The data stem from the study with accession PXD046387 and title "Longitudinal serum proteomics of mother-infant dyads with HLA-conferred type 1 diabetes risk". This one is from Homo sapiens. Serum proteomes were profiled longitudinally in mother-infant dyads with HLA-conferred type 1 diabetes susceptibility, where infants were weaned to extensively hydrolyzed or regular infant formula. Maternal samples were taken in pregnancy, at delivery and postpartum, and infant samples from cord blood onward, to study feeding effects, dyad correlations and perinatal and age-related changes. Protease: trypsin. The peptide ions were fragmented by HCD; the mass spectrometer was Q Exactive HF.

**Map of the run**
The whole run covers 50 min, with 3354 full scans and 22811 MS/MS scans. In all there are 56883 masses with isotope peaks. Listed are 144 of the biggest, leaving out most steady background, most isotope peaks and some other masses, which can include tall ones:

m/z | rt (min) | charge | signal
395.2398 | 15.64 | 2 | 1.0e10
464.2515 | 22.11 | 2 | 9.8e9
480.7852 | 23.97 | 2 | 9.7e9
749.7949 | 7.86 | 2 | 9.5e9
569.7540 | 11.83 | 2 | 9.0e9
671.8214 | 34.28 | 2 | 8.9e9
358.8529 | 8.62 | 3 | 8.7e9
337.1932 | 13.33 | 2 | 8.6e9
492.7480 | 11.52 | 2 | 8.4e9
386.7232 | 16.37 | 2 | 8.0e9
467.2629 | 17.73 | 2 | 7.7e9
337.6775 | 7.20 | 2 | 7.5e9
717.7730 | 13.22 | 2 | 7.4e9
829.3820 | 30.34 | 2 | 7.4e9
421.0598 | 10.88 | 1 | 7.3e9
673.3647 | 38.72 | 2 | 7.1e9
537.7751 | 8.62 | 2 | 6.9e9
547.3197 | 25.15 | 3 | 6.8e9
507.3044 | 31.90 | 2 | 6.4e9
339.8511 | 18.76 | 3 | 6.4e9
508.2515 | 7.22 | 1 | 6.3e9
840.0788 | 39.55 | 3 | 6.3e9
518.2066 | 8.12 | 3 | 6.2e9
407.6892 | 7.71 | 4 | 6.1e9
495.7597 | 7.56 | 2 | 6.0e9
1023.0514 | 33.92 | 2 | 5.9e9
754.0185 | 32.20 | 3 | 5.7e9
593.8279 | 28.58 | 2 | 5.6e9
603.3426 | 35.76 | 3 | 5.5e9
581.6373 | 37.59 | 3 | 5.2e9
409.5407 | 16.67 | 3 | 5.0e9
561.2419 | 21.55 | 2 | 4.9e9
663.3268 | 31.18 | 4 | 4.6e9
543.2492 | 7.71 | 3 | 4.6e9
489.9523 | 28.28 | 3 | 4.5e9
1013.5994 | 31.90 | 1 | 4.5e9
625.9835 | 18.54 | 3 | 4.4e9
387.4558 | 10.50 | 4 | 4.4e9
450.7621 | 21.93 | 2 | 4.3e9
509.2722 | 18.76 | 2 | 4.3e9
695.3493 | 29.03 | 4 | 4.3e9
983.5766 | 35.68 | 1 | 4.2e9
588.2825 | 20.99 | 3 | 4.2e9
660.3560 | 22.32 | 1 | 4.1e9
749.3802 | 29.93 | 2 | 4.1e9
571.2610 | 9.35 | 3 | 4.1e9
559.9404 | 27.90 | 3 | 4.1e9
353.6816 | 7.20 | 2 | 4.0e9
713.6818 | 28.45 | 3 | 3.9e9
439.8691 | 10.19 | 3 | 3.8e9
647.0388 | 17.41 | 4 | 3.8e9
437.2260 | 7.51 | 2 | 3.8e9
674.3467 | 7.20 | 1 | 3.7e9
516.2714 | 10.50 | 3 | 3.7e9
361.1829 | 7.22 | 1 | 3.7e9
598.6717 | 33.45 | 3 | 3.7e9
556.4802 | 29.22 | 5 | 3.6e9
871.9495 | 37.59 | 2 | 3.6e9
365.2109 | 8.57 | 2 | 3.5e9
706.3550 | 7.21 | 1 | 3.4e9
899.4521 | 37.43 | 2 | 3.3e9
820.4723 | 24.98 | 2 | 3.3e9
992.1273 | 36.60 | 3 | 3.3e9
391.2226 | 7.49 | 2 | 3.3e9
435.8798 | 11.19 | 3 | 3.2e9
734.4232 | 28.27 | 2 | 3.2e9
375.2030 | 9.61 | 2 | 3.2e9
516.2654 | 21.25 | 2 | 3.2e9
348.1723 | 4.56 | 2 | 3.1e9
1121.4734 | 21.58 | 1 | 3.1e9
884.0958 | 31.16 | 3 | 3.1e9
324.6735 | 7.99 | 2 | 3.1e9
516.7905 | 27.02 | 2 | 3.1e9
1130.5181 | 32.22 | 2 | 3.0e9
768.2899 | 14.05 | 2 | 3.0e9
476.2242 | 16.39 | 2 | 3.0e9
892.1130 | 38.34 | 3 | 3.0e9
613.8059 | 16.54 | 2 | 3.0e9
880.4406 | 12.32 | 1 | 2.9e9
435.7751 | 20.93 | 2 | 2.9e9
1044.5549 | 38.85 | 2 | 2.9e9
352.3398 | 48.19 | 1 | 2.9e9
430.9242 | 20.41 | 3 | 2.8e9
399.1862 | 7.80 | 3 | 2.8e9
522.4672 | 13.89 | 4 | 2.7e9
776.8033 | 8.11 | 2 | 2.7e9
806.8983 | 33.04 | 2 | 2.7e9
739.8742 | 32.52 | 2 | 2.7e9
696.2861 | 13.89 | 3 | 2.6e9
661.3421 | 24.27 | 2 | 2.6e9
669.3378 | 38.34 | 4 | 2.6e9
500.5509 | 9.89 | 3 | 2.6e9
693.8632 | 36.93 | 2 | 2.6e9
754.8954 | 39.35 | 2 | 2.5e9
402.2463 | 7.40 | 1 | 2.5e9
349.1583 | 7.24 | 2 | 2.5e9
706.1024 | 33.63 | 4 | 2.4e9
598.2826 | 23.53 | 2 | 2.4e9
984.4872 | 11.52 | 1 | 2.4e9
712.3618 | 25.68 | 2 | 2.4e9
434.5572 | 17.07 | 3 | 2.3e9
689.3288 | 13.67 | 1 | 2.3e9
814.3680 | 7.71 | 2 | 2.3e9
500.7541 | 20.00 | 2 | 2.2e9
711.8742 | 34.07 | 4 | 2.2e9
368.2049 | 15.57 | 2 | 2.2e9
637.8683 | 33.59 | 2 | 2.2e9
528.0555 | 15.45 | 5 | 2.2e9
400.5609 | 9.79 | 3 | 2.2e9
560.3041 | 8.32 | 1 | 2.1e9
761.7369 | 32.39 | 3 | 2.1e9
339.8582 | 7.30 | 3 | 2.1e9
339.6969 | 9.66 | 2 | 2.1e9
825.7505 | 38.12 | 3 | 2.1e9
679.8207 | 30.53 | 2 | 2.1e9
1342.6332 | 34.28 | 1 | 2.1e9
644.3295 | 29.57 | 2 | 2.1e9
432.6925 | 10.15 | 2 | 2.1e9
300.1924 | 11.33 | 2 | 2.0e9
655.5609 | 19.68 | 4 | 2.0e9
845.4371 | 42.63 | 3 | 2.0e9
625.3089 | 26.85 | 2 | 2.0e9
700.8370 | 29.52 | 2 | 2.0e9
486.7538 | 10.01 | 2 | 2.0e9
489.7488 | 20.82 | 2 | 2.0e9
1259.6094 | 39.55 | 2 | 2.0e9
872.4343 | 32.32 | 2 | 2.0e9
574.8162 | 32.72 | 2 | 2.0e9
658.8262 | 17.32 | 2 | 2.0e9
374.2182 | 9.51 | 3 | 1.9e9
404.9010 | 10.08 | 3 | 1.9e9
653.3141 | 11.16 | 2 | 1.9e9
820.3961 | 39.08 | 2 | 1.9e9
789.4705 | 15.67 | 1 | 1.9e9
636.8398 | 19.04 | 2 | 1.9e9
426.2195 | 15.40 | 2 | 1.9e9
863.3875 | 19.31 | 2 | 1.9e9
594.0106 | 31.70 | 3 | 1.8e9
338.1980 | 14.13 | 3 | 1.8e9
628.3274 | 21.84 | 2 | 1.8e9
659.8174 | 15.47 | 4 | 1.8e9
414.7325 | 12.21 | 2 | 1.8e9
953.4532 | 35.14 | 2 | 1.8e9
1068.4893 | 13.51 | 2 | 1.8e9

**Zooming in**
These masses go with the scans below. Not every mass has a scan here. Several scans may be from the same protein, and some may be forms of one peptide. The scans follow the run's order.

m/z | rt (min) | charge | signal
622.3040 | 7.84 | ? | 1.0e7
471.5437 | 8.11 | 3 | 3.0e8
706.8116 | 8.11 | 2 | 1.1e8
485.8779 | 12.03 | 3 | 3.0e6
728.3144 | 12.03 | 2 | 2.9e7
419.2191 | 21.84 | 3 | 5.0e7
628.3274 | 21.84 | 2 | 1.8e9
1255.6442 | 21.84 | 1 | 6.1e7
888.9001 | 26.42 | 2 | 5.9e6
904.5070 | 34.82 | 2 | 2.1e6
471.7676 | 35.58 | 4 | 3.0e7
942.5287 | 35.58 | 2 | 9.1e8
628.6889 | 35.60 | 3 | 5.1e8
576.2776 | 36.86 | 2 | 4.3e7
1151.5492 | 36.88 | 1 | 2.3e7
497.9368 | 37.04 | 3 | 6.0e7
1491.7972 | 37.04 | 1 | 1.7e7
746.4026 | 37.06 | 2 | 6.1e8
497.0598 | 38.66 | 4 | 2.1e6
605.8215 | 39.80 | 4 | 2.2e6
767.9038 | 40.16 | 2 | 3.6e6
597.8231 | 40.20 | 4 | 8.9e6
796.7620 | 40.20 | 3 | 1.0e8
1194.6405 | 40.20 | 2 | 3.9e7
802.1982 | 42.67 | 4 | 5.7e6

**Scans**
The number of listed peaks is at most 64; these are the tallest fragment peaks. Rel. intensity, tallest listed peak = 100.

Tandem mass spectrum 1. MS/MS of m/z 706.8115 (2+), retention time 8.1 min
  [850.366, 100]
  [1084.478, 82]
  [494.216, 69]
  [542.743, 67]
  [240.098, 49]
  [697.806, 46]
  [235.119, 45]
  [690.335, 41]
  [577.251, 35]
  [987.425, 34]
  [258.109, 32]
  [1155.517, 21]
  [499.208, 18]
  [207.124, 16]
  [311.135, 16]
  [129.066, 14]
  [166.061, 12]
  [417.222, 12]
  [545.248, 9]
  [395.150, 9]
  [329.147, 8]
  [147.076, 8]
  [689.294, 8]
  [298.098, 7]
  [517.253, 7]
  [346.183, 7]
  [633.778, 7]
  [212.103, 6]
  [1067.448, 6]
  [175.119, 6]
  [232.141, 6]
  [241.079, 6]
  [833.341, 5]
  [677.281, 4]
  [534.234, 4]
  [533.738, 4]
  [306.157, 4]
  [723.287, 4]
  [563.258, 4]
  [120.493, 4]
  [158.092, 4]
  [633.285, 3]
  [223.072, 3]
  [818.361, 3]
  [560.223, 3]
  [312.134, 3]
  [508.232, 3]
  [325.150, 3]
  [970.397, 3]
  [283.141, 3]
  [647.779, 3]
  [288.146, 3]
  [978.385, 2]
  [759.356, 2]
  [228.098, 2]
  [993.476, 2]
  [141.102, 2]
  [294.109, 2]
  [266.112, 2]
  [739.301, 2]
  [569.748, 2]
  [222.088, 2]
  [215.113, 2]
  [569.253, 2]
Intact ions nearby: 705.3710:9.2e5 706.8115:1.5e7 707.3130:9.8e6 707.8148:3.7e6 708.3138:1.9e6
Proposed peptide: EQAPHC[Carbamidomethyl]IC[Carbamidomethyl]ANGR - 0.99
Fragment annotation: 175.119 is y1, 232.141 is y2, 346.183 is y3, 417.222 is y4, 577.251 is y5, 690.335 is y6, 850.366 is y7, 987.425 is y8, 494.216 is y8++, 1084.478 is y9, 542.743 is y9++, 1155.517 is y10, 258.109 is b2, 329.147 is b3, 563.258 is b5, 723.287 is b6, 1067.448 is b9, 158.092 is y1-NH3, 215.113 is y2-NH3, 560.223 is y5-NH3, 833.341 is y7-NH3, 970.397 is y8-NH3, 534.234 is y9-NH3++, 569.748 is y10-NH3++, 633.778 is y11-NH3++, 240.098 is b2-H2O, 241.079 is b2-NH3, 311.135 is b3-H2O, 545.248 is b5-H2O, 818.361 is b7-H2O, 978.385 is b8-H2O, 697.806 is parent-H2O++, 207.124 is int(PH-CO), 235.119 is int(PH), 298.098 is int(HC[Carbamidomethyl]), 306.157 is int(APH), 395.150 is int(PHC[Carbamidomethyl]), 508.232 is int(PHC[Carbamidomethyl]I), 739.301 is int(PHC[Carbamidomethyl]IC[Carbamidomethyl]A)

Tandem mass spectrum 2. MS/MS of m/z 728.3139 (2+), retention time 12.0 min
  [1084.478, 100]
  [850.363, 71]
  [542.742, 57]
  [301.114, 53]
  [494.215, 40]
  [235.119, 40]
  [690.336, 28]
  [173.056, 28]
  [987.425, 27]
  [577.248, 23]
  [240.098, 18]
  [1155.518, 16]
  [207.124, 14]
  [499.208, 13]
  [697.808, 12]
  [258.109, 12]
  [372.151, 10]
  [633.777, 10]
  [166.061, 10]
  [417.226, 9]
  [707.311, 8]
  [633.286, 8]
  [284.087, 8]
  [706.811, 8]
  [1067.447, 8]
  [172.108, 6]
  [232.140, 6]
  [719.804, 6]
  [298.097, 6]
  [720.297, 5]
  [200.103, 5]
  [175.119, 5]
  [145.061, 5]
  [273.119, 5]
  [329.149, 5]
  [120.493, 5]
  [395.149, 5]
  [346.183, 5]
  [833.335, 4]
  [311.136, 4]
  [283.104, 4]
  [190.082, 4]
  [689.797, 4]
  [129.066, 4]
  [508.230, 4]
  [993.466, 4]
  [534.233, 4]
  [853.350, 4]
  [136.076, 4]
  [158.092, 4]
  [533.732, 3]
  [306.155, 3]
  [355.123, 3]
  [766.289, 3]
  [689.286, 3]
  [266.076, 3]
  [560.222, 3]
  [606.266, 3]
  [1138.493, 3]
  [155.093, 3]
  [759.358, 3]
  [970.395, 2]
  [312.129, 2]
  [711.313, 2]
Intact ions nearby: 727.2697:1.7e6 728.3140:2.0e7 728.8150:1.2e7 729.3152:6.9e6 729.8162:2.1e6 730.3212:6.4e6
Against scan 1, the neutral mass is about 43.00 Da heavier. Recurring here: scan 1's y5, y6, y7, y8, y8++, y9, y9++ and y10. Shifted by that mass: that scan's b2 to 301.114, b3 to 372.151, b5 to 606.266, b6 to 766.289.
Proposed peptide: [Carbamyl]-EQAPHC[Carbamidomethyl]IC[Carbamidomethyl]ANGR - 0.90
Fragment annotation: 175.119 is y1, 232.140 is y2, 346.183 is y3, 577.248 is y5, 690.336 is y6, 850.363 is y7, 987.425 is y8, 494.215 is y8++, 1084.478 is y9, 542.742 is y9++, 1155.518 is y10, 173.056 is b1, 301.114 is b2, 372.151 is b3, 606.266 is b5, 766.289 is b6, 158.092 is y1-NH3, 560.222 is y5-NH3, 833.335 is y7-NH3, 970.395 is y8-NH3, 1067.447 is y9-NH3, 534.233 is y9-NH3++, 1138.493 is y10-NH3, 633.777 is y11-NH3++, 283.104 is b2-H2O, 284.087 is b2-NH3, 355.123 is b3-NH3, 145.061 is a1, 273.119 is a2, 719.804 is parent-NH3++, 172.108 is int(QA-CO), 200.103 is int(QA), 207.124 is int(PH-CO), 235.119 is int(PH), 298.097 is int(HC[Carbamidomethyl]), 306.155 is int(APH), 395.149 is int(PHC[Carbamidomethyl]), 508.230 is int(PHC[Carbamidomethyl]I)

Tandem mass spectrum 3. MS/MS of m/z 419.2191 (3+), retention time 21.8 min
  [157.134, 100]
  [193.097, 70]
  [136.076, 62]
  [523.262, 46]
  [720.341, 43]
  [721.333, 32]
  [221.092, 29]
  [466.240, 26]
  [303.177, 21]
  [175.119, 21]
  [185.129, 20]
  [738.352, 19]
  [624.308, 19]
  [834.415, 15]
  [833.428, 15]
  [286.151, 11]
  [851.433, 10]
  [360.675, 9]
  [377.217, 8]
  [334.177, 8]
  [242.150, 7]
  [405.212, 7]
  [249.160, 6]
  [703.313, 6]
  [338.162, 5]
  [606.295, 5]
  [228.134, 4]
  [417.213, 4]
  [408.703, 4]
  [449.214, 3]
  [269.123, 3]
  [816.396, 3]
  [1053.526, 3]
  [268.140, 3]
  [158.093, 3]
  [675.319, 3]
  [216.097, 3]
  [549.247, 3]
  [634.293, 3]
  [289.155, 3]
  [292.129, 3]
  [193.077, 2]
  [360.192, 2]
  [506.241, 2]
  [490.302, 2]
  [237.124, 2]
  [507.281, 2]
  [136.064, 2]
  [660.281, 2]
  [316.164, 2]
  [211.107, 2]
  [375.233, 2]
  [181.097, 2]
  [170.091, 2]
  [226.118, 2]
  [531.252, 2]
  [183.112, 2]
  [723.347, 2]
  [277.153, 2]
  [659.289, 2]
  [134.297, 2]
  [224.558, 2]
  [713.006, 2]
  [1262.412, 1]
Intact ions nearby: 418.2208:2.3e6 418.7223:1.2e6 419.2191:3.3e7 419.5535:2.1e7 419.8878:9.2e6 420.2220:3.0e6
Proposed peptide: AIGYLNTGYQR - 0.99
Fragment annotation: 175.119 is y1, 303.177 is y2, 466.240 is y3, 523.262 is y4, 624.308 is y5, 738.352 is y6, 851.433 is y7, 185.129 is b2, 242.150 is b3, 405.212 is b4, 158.093 is y1-NH3, 286.151 is y2-NH3, 449.214 is y3-NH3, 506.241 is y4-NH3, 606.295 is y5-H2O, 720.341 is y6-H2O, 360.675 is y6-H2O++, 833.428 is y7-H2O, 834.415 is y7-NH3, 417.213 is y7-H2O++, 157.134 is a2, 377.217 is a4, 193.097 is int(GY-CO), 216.097 is int(NT), 221.092 is int(GY), 228.134 is int(LN), 249.160 is int(YL-CO), 277.153 is int(YL), 292.129 is int(YQ), 334.177 is int(IGY), 136.076 is imm(Y)

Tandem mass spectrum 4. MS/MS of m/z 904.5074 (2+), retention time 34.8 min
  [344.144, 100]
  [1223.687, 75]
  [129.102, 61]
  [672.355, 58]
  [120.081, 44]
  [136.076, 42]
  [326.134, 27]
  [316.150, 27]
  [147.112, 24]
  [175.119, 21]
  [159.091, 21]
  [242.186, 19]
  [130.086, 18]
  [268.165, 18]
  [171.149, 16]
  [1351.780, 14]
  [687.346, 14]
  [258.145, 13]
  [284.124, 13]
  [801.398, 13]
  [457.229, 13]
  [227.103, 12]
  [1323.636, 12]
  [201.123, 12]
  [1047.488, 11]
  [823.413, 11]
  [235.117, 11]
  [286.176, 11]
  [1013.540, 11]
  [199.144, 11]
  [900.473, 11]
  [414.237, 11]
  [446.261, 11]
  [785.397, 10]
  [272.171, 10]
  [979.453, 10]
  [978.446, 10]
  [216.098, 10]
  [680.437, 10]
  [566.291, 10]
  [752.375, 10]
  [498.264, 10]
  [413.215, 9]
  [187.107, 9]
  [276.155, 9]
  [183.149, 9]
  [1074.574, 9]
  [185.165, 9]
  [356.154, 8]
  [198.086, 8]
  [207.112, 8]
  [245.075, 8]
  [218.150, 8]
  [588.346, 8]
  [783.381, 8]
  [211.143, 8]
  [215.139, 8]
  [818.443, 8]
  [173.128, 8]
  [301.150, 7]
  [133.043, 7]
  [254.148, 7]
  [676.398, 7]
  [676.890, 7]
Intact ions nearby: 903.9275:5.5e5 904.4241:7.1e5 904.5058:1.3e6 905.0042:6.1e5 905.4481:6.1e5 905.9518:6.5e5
Proposed peptide: [Formyl]-DTVIKPLLVEPEGLEK - 0.70; alternatively DT[Formyl]VIKPLLVEPEGLEK - 0.15
Fragment annotation under the best match: 147.112 is y1, 276.155 is y2, 446.261 is y4, 672.355 is y6, 801.398 is y7, 900.473 is y8, 1013.540 is y9, 1223.687 is y11, 1351.780 is y12, 676.398 is y12++, 245.075 is b2, 344.144 is b3, 457.229 is b4, 129.102 is y1-H2O, 130.086 is y1-NH3, 258.145 is y2-H2O, 783.381 is y7-H2O, 326.134 is b3-H2O, 316.150 is a3, 173.128 is int(TV-CO), 183.149 is int(PL-CO), 201.123 is int(TV), 211.143 is int(PL), 227.103 is int(EP), 242.186 is int(IK), 284.124 is int(PEG)

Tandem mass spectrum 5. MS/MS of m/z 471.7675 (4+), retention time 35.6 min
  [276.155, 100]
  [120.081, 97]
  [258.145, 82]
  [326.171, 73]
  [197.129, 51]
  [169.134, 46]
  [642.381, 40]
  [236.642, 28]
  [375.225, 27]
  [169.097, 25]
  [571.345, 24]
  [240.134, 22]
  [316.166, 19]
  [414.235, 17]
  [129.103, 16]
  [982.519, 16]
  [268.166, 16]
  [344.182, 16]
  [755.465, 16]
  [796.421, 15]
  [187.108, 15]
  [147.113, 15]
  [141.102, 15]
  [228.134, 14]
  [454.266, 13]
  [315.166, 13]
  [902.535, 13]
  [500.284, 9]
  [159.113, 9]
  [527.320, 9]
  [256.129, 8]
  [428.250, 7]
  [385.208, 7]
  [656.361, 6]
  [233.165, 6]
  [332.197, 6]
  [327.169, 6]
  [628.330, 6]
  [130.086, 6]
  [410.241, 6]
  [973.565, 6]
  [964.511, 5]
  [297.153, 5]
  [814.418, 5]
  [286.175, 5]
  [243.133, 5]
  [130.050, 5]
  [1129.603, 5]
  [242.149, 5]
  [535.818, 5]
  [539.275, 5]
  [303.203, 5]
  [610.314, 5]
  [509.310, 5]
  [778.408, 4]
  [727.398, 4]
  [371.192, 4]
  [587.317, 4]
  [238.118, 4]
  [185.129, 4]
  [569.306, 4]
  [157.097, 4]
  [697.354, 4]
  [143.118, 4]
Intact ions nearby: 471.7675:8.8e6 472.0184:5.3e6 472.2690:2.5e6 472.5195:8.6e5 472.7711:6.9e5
Proposed peptide: VSVQLEASPAFLAVPVEK - 0.99
Fragment annotation: 147.113 is y1, 276.155 is y2, 375.225 is y3, 236.642 is y4++, 571.345 is y5, 642.381 is y6, 755.465 is y7, 902.535 is y8, 973.565 is y9, 535.818 is y10++, 187.108 is b2, 286.175 is b3, 414.235 is b4, 527.320 is b5, 656.361 is b6, 727.398 is b7, 982.519 is b10, 129.103 is y1-H2O, 130.086 is y1-NH3, 258.145 is y2-H2O, 454.266 is y4-H2O, 169.097 is b2-H2O, 268.166 is b3-H2O, 509.310 is b5-H2O, 796.421 is b8-H2O, 964.511 is b10-H2O, 159.113 is a2, 169.134 is int(VP-CO), 185.129 is int(LA), 197.129 is int(VP), 228.134 is int(VQ), 238.118 is int(ASP-H2O), 242.149 is int(QL), 243.133 is int(LE), 256.129 is int(ASP), 297.153 is int(SVQ-H2O), 315.166 is int(SVQ), 316.166 is int(PAF), 326.171 is int(PVE), 327.169 is int(ASPA), 332.197 is int(AFL), 371.192 is int(QLE), 428.250 is int(SVQL), 500.284 is int(PAFLA), 120.081 is imm(F)

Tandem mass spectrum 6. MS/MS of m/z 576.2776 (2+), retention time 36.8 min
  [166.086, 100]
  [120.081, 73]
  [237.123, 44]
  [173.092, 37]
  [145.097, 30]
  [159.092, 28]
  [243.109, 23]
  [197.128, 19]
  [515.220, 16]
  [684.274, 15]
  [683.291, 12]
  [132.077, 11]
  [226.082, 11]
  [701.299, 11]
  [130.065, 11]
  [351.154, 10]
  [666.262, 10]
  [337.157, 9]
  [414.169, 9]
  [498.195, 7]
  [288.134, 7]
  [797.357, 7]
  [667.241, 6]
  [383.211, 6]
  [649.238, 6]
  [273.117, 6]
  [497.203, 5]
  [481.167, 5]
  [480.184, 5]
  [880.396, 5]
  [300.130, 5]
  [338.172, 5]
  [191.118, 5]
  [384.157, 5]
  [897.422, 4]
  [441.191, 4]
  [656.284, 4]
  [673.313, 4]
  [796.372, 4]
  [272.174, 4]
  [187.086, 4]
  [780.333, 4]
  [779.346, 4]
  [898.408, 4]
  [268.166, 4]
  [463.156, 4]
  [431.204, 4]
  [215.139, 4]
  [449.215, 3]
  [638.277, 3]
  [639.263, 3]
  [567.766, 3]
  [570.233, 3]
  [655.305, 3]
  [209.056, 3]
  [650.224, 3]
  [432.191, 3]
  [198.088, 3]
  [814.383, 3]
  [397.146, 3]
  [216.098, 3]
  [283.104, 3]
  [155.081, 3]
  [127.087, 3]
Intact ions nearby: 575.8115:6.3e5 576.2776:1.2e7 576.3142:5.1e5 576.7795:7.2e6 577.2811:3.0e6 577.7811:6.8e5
Proposed peptide: NQGNTWLTAF - 0.99
Fragment annotation: 166.086 is y1, 237.123 is y2, 338.172 is y3, 243.109 is b2, 300.130 is b3, 414.169 is b4, 515.220 is b5, 701.299 is b6, 814.383 is b7, 226.082 is b2-NH3, 283.104 is b3-NH3, 397.146 is b4-NH3, 498.195 is b5-NH3, 683.291 is b6-H2O, 684.274 is b6-NH3, 796.372 is b7-H2O, 797.357 is b7-NH3, 897.422 is b8-H2O, 898.408 is b8-NH3, 567.766 is parent-NH3++, 145.097 is int(TA-CO), 155.081 is int(TA-H2O), 173.092 is int(TA), 197.128 is int(LT-H2O), 198.088 is int(NT-H2O), 215.139 is int(LT), 216.098 is int(NT), 273.117 is int(GNT), 288.134 is int(TW), 120.081 is imm(F), 159.092 is imm(W)

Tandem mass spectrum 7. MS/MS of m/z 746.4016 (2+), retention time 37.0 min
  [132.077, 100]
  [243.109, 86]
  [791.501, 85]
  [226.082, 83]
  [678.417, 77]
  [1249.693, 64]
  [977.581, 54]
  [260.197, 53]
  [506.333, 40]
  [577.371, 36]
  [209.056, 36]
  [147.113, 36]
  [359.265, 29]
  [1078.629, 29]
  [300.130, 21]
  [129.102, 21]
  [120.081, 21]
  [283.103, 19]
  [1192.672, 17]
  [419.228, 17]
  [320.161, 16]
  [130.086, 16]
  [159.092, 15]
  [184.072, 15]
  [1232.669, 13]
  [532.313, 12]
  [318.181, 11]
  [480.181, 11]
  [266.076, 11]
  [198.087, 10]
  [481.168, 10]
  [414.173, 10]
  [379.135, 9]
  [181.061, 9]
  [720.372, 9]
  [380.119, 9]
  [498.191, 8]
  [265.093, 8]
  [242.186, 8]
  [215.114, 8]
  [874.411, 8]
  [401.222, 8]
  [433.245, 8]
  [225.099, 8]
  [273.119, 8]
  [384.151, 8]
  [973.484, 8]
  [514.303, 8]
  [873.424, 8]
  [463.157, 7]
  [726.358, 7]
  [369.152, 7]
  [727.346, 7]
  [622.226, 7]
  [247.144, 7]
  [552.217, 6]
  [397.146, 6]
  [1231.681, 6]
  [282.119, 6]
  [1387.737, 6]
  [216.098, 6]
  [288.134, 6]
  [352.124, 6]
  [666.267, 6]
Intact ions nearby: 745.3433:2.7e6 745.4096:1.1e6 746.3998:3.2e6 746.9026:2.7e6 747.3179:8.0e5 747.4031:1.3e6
Against scan 6, this peptide measures about 340.25 Da heavier. The peaks in common include that scan's b2, b3 and b4. Moved by the same mass: scan 6's y1 to 506.333 (y4 here), y2 to 577.371 (y5 here), y3 to 678.417 (y6 here).
Proposed peptide: NQGNTWLTAFVLK - 0.99
Fragment annotation: 147.113 is y1, 260.197 is y2, 359.265 is y3, 506.333 is y4, 577.371 is y5, 678.417 is y6, 791.501 is y7, 977.581 is y8, 1078.629 is y9, 1192.672 is y10, 1249.693 is y11, 243.109 is b2, 300.130 is b3, 414.173 is b4, 129.102 is y1-H2O, 130.086 is y1-NH3, 242.186 is y2-H2O, 1231.681 is y11-H2O, 1232.669 is y11-NH3, 225.099 is b2-H2O, 226.082 is b2-NH3, 282.119 is b3-H2O, 283.103 is b3-NH3, 397.146 is b4-NH3, 498.191 is b5-NH3, 215.114 is a2, 198.087 is int(NT-H2O), 216.098 is int(NT), 247.144 is int(FV), 273.119 is int(GNT), 288.134 is int(TW), 318.181 is int(AFV), 320.161 is int(TAF), 419.228 is int(TAFV), 433.245 is int(LTAF), 120.081 is imm(F), 159.092 is imm(W)

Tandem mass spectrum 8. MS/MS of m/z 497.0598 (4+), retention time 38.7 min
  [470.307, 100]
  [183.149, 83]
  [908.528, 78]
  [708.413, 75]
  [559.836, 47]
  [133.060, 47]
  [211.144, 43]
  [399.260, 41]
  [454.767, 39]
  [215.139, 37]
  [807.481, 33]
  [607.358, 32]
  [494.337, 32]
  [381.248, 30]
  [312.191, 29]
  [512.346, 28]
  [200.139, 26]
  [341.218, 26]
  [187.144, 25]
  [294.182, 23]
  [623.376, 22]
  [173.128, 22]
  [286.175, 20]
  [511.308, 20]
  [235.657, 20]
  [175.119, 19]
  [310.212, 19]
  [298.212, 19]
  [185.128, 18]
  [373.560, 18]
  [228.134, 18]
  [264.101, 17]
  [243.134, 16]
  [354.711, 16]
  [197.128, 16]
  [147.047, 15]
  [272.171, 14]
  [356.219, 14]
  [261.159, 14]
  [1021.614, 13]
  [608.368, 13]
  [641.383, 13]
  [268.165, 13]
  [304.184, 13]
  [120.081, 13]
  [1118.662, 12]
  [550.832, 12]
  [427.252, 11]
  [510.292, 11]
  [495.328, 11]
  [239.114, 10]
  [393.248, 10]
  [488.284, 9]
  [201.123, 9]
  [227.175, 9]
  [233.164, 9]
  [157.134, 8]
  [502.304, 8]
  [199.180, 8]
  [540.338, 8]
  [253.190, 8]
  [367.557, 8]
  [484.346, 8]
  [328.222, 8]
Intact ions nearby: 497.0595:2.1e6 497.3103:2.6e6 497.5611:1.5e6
Proposed peptide: ITIALLEIPLTVTHPVVR - 0.99
Fragment annotation: 175.119 is y1, 470.307 is y4, 235.657 is y4++, 304.184 is y5++, 708.413 is y6, 354.711 is y6++, 807.481 is y7, 908.528 is y8, 454.767 is y8++, 1021.614 is y9, 511.308 is y9++, 1118.662 is y10, 559.836 is y10++, 373.560 is y10+++, 215.139 is b2, 328.222 is b3, 399.260 is b4, 512.346 is b5, 502.304 is y9-H2O++, 550.832 is y10-H2O++, 197.128 is b2-H2O, 310.212 is b3-H2O, 381.248 is b4-H2O, 494.337 is b5-H2O, 187.144 is a2, 484.346 is a5, 157.134 is int(IA-CO), 173.128 is int(TV-CO), 183.149 is int(IP-CO), 185.128 is int(IA), 199.180 is int(LL-CO), 201.123 is int(TV), 211.144 is int(IP), 227.175 is int(LL), 239.114 is int(TH), 243.134 is int(LE), 268.165 is int(TIA-H2O), 286.175 is int(TIA), 294.182 is int(PLT-H2O), 298.212 is int(IAL), 312.191 is int(PLT), 356.219 is int(LLE), 427.252 is int(ALLE)

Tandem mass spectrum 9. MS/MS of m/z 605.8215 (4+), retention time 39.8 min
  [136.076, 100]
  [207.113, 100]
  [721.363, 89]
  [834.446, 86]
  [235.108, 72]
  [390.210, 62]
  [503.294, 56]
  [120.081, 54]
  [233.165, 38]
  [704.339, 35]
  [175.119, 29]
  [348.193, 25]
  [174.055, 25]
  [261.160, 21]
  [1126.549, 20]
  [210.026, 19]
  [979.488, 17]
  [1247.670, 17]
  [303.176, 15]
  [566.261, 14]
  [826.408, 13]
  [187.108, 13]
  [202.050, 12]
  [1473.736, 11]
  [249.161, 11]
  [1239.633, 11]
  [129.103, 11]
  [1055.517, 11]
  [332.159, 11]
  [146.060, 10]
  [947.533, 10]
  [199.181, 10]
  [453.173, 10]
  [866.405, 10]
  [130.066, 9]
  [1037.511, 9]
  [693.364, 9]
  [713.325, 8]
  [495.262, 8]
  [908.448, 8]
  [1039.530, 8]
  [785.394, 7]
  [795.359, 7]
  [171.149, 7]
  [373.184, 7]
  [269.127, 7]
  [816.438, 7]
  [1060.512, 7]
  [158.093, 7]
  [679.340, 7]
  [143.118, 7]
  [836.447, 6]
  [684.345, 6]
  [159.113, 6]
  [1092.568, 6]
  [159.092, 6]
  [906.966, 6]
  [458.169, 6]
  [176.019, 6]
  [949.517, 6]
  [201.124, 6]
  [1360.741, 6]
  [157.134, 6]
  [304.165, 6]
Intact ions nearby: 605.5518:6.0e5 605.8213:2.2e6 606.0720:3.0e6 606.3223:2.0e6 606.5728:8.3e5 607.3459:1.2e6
Proposed peptide: AYIFIDEAHITQALIW[Dioxidation]LSQR - 0.90
Fragment annotation: 175.119 is y1, 303.176 is y2, 390.210 is y3, 503.294 is y4, 721.363 is y5, 834.446 is y6, 947.533 is y7, 1247.670 is y10, 906.966 is y15++, 235.108 is b2, 348.193 is b3, 495.262 is b4, 1060.512 is b9, 1473.736 is b13, 158.093 is y1-NH3, 373.184 is y3-NH3, 704.339 is y5-NH3, 816.438 is y6-H2O, 785.394 is b14-NH3++, 207.113 is a2, 201.124 is int(LS), 233.165 is int(IF-CO), 261.160 is int(IF), 304.165 is int(IW[Dioxidation]-CO), 332.159 is int(IW[Dioxidation]), 453.173 is int(DEAH), 120.081 is imm(F), 136.076 is imm(Y), 159.092 is imm(W)

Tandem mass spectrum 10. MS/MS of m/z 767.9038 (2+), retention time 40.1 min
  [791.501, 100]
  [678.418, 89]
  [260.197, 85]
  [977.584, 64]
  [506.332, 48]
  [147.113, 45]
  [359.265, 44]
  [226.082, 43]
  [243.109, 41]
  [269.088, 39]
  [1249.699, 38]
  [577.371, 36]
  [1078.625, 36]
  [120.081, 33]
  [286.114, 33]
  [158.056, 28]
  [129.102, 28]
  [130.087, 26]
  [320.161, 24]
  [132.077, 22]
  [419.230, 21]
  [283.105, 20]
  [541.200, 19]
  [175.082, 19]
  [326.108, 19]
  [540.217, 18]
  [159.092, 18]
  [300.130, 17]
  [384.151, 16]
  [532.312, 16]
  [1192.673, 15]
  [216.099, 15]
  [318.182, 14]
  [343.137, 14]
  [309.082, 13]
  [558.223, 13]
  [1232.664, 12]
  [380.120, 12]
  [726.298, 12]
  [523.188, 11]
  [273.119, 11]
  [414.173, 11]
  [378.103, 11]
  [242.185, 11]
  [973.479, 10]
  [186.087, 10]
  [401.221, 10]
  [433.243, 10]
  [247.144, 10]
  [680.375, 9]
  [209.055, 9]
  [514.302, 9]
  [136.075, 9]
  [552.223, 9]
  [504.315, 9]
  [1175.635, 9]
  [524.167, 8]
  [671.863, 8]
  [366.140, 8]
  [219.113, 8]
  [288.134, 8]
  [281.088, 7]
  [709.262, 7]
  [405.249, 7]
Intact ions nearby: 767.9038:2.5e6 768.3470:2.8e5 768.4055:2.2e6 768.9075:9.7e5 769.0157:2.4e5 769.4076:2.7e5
Against scan 7, this peptide measures about 43.00 Da heavier. Shared peaks include that scan's y4, y5, y6, y7, y8, y9, y10 and y11. Moved by the same mass: that scan's b2 to 286.114, b3 to 343.137.
Proposed peptide: [Carbamyl]-NQGNTWLTAFVLK - 0.85
Fragment annotation: 147.113 is y1, 260.197 is y2, 359.265 is y3, 506.332 is y4, 577.371 is y5, 678.418 is y6, 791.501 is y7, 977.584 is y8, 1078.625 is y9, 1192.673 is y10, 1249.699 is y11, 158.056 is b1, 286.114 is b2, 343.137 is b3, 558.223 is b5, 129.102 is y1-H2O, 130.087 is y1-NH3, 242.185 is y2-H2O, 1232.664 is y11-NH3, 680.375 is y12-H2O++, 269.088 is b2-NH3, 326.108 is b3-NH3, 540.217 is b5-H2O, 541.200 is b5-NH3, 726.298 is b6-H2O, 186.087 is int(QG), 216.099 is int(NT), 219.113 is int(AF), 247.144 is int(FV), 273.119 is int(GNT), 288.134 is int(TW), 300.130 is int(QGN), 318.182 is int(AFV), 320.161 is int(TAF), 401.221 is int(TWL), 419.230 is int(TAFV), 433.243 is int(LTAF), 120.081 is imm(F), 159.092 is imm(W)

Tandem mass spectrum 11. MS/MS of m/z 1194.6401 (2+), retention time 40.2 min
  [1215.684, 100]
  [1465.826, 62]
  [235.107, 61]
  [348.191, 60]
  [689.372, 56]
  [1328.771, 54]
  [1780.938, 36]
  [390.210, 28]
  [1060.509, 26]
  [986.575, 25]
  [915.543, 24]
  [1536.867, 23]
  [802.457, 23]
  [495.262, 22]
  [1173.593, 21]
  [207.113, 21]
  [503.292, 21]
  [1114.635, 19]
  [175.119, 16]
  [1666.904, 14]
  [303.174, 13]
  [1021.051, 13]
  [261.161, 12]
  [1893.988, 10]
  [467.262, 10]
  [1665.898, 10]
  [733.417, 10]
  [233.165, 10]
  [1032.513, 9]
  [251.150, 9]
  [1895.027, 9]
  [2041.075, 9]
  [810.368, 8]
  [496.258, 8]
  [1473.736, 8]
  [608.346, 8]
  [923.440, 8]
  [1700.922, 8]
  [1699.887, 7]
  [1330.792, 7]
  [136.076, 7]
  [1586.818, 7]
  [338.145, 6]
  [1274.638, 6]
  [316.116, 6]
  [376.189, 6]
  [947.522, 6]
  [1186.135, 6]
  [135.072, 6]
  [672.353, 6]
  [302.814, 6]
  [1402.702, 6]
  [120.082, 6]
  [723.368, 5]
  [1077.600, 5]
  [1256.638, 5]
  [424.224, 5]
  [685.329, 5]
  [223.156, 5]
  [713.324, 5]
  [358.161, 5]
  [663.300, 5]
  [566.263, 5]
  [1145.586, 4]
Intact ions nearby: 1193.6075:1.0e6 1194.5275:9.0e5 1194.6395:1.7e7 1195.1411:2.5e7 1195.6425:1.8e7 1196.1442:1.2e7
Relative to scan 9, this peptide measures about 31.99 Da lighter. Recurring here: that scan's b3, b4, b9, b13, y1, y2, y3 and y4. Shifted by that mass: that scan's y5 to 689.372, y6 to 802.457, y7 to 915.543, y10 to 1215.684.
Proposed peptide: AYIFIDEAHITQALIWLSQR - 0.99
Fragment annotation: 175.119 is y1, 303.174 is y2, 390.210 is y3, 503.292 is y4, 689.372 is y5, 802.457 is y6, 915.543 is y7, 986.575 is y8, 1114.635 is y9, 1215.684 is y10, 1328.771 is y11, 1465.826 is y12, 733.417 is y12++, 1536.867 is y13, 1665.898 is y14, 1780.938 is y15, 947.522 is y16++, 2041.075 is y17, 1021.051 is y17++, 1077.600 is y18++, 235.107 is b2, 348.191 is b3, 495.262 is b4, 608.346 is b5, 723.368 is b6, 923.440 is b8, 1060.509 is b9, 1173.593 is b10, 1274.638 is b11, 1402.702 is b12, 1473.736 is b13, 1586.818 is b14, 1699.887 is b15, 672.353 is y5-NH3, 1256.638 is b11-H2O, 207.113 is a2, 467.262 is a4, 1032.513 is a9, 1186.135 is parent-NH3++, 223.156 is int(HI-CO), 233.165 is int(IF-CO), 251.150 is int(HI), 261.161 is int(IF), 316.116 is int(DEA), 338.145 is int(EAH), 358.161 is int(IDE), 376.189 is int(FID), 424.224 is int(YIF), 120.082 is imm(F), 136.076 is imm(Y), 1666.904 is y14 M+1

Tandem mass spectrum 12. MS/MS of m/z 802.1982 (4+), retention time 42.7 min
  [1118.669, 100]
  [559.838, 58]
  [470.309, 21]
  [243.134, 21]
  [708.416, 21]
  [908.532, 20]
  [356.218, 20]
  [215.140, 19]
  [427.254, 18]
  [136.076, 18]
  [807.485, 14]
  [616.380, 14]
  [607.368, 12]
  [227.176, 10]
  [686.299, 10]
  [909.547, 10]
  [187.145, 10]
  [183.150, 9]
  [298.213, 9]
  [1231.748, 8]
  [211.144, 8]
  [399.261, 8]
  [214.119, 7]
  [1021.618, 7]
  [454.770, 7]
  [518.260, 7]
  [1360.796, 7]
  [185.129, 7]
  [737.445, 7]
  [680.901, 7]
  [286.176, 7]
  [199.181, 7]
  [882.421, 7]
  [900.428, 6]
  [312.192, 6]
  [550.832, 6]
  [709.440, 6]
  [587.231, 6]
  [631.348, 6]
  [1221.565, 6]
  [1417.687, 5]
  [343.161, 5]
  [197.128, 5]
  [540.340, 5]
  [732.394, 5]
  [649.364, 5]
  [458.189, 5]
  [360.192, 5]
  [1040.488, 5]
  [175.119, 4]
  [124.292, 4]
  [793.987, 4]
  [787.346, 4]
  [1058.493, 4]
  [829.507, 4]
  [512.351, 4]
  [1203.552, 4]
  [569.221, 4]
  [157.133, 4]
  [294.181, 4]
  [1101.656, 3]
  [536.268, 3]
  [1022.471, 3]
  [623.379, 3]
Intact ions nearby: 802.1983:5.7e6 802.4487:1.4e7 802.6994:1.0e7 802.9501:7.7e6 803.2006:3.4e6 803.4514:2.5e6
Relative to scan 8, the neutral mass is about 1220.55 Da heavier. Shared peaks include scan 8's y4, y6, y7, y8, y8++, y9, y10 and y10++.
Proposed peptide: GGVEDEVTLSAYITIALLEIPLTVTHPVVR - 0.99
Fragment annotation: 175.119 is y1, 470.309 is y4, 607.368 is y5, 708.416 is y6, 807.485 is y7, 908.532 is y8, 454.770 is y8++, 1021.618 is y9, 1118.669 is y10, 559.838 is y10++, 1231.748 is y11, 616.380 is y11++, 1360.796 is y12, 680.901 is y12++, 737.445 is y13++, 793.987 is y14++, 829.507 is y15++, 214.119 is b3, 343.161 is b4, 458.189 is b5, 587.231 is b6, 686.299 is b7, 787.346 is b8, 900.428 is b9, 1058.493 is b11, 1221.565 is b12, 550.832 is y10-H2O++, 569.221 is b6-H2O, 882.421 is b9-H2O, 1040.488 is b11-H2O, 1203.552 is b12-H2O, 1417.687 is b14-H2O, 157.133 is int(IA-CO), 183.150 is int(IP-CO), 185.129 is int(IA), 187.145 is int(TL-CO), 197.128 is int(PV), 199.181 is int(LL-CO), 211.144 is int(IP), 215.140 is int(TL), 227.176 is int(LL), 243.134 is int(LE), 286.176 is int(TIA), 294.181 is int(PLT-H2O), 298.213 is int(IAL), 312.192 is int(PLT), 356.218 is int(LLE), 399.261 is int(ITIA), 427.254 is int(ALLE), 649.364 is int(PLTVTH), 136.076 is imm(Y)

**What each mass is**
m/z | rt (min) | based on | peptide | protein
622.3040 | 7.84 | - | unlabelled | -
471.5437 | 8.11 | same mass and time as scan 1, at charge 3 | EQAPHC[Carbamidomethyl]IC[Carbamidomethyl]ANGR | A2M
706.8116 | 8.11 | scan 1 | EQAPHC[Carbamidomethyl]IC[Carbamidomethyl]ANGR | A2M
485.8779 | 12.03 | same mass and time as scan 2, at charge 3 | [Carbamyl]-EQAPHC[Carbamidomethyl]IC[Carbamidomethyl]ANGR | A2M
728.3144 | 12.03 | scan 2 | [Carbamyl]-EQAPHC[Carbamidomethyl]IC[Carbamidomethyl]ANGR | A2M
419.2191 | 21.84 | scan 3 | AIGYLNTGYQR | A2M
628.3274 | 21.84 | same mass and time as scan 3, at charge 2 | AIGYLNTGYQR | A2M
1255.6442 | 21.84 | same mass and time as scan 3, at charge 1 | AIGYLNTGYQR | A2M
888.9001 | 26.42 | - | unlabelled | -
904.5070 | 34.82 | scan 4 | [Formyl]-DTVIKPLLVEPEGLEK (site uncertain) | A2M
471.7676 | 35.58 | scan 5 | VSVQLEASPAFLAVPVEK | A2M
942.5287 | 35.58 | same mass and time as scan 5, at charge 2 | VSVQLEASPAFLAVPVEK | A2M
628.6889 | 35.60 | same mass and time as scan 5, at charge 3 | VSVQLEASPAFLAVPVEK | A2M
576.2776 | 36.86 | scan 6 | NQGNTWLTAF | A2M (or a close relative)
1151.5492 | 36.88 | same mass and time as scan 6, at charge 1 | NQGNTWLTAF | A2M (or a close relative)
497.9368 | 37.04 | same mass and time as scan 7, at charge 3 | NQGNTWLTAFVLK | A2M (or a close relative)
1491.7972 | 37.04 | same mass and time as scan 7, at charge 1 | NQGNTWLTAFVLK | A2M (or a close relative)
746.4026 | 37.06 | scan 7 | NQGNTWLTAFVLK | A2M (or a close relative)
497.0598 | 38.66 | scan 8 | ITIALLEIPLTVTHPVVR | A2M
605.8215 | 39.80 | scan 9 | AYIFIDEAHITQALIW[Dioxidation]LSQR | A2M
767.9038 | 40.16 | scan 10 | [Carbamyl]-NQGNTWLTAFVLK | A2M (or a close relative)
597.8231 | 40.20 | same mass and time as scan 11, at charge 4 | AYIFIDEAHITQALIWLSQR | A2M
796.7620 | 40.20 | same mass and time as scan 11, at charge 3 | AYIFIDEAHITQALIWLSQR | A2M
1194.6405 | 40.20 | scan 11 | AYIFIDEAHITQALIWLSQR | A2M
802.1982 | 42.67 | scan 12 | GGVEDEVTLSAYITIALLEIPLTVTHPVVR | A2M

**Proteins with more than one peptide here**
- Scans 1, 2, 3, 4, 5, 6, 7, 8, 9, 10, 11 and 12: 9 peptides of Alpha-2-macroglobulin (A2M, P01023). These scans cover residues 824-853, 897-912, 1004-1014, 1035-1047, 1054-1073 and 1093-1122 of its 1474 residues. 2 of the peptides could also come from a close relative.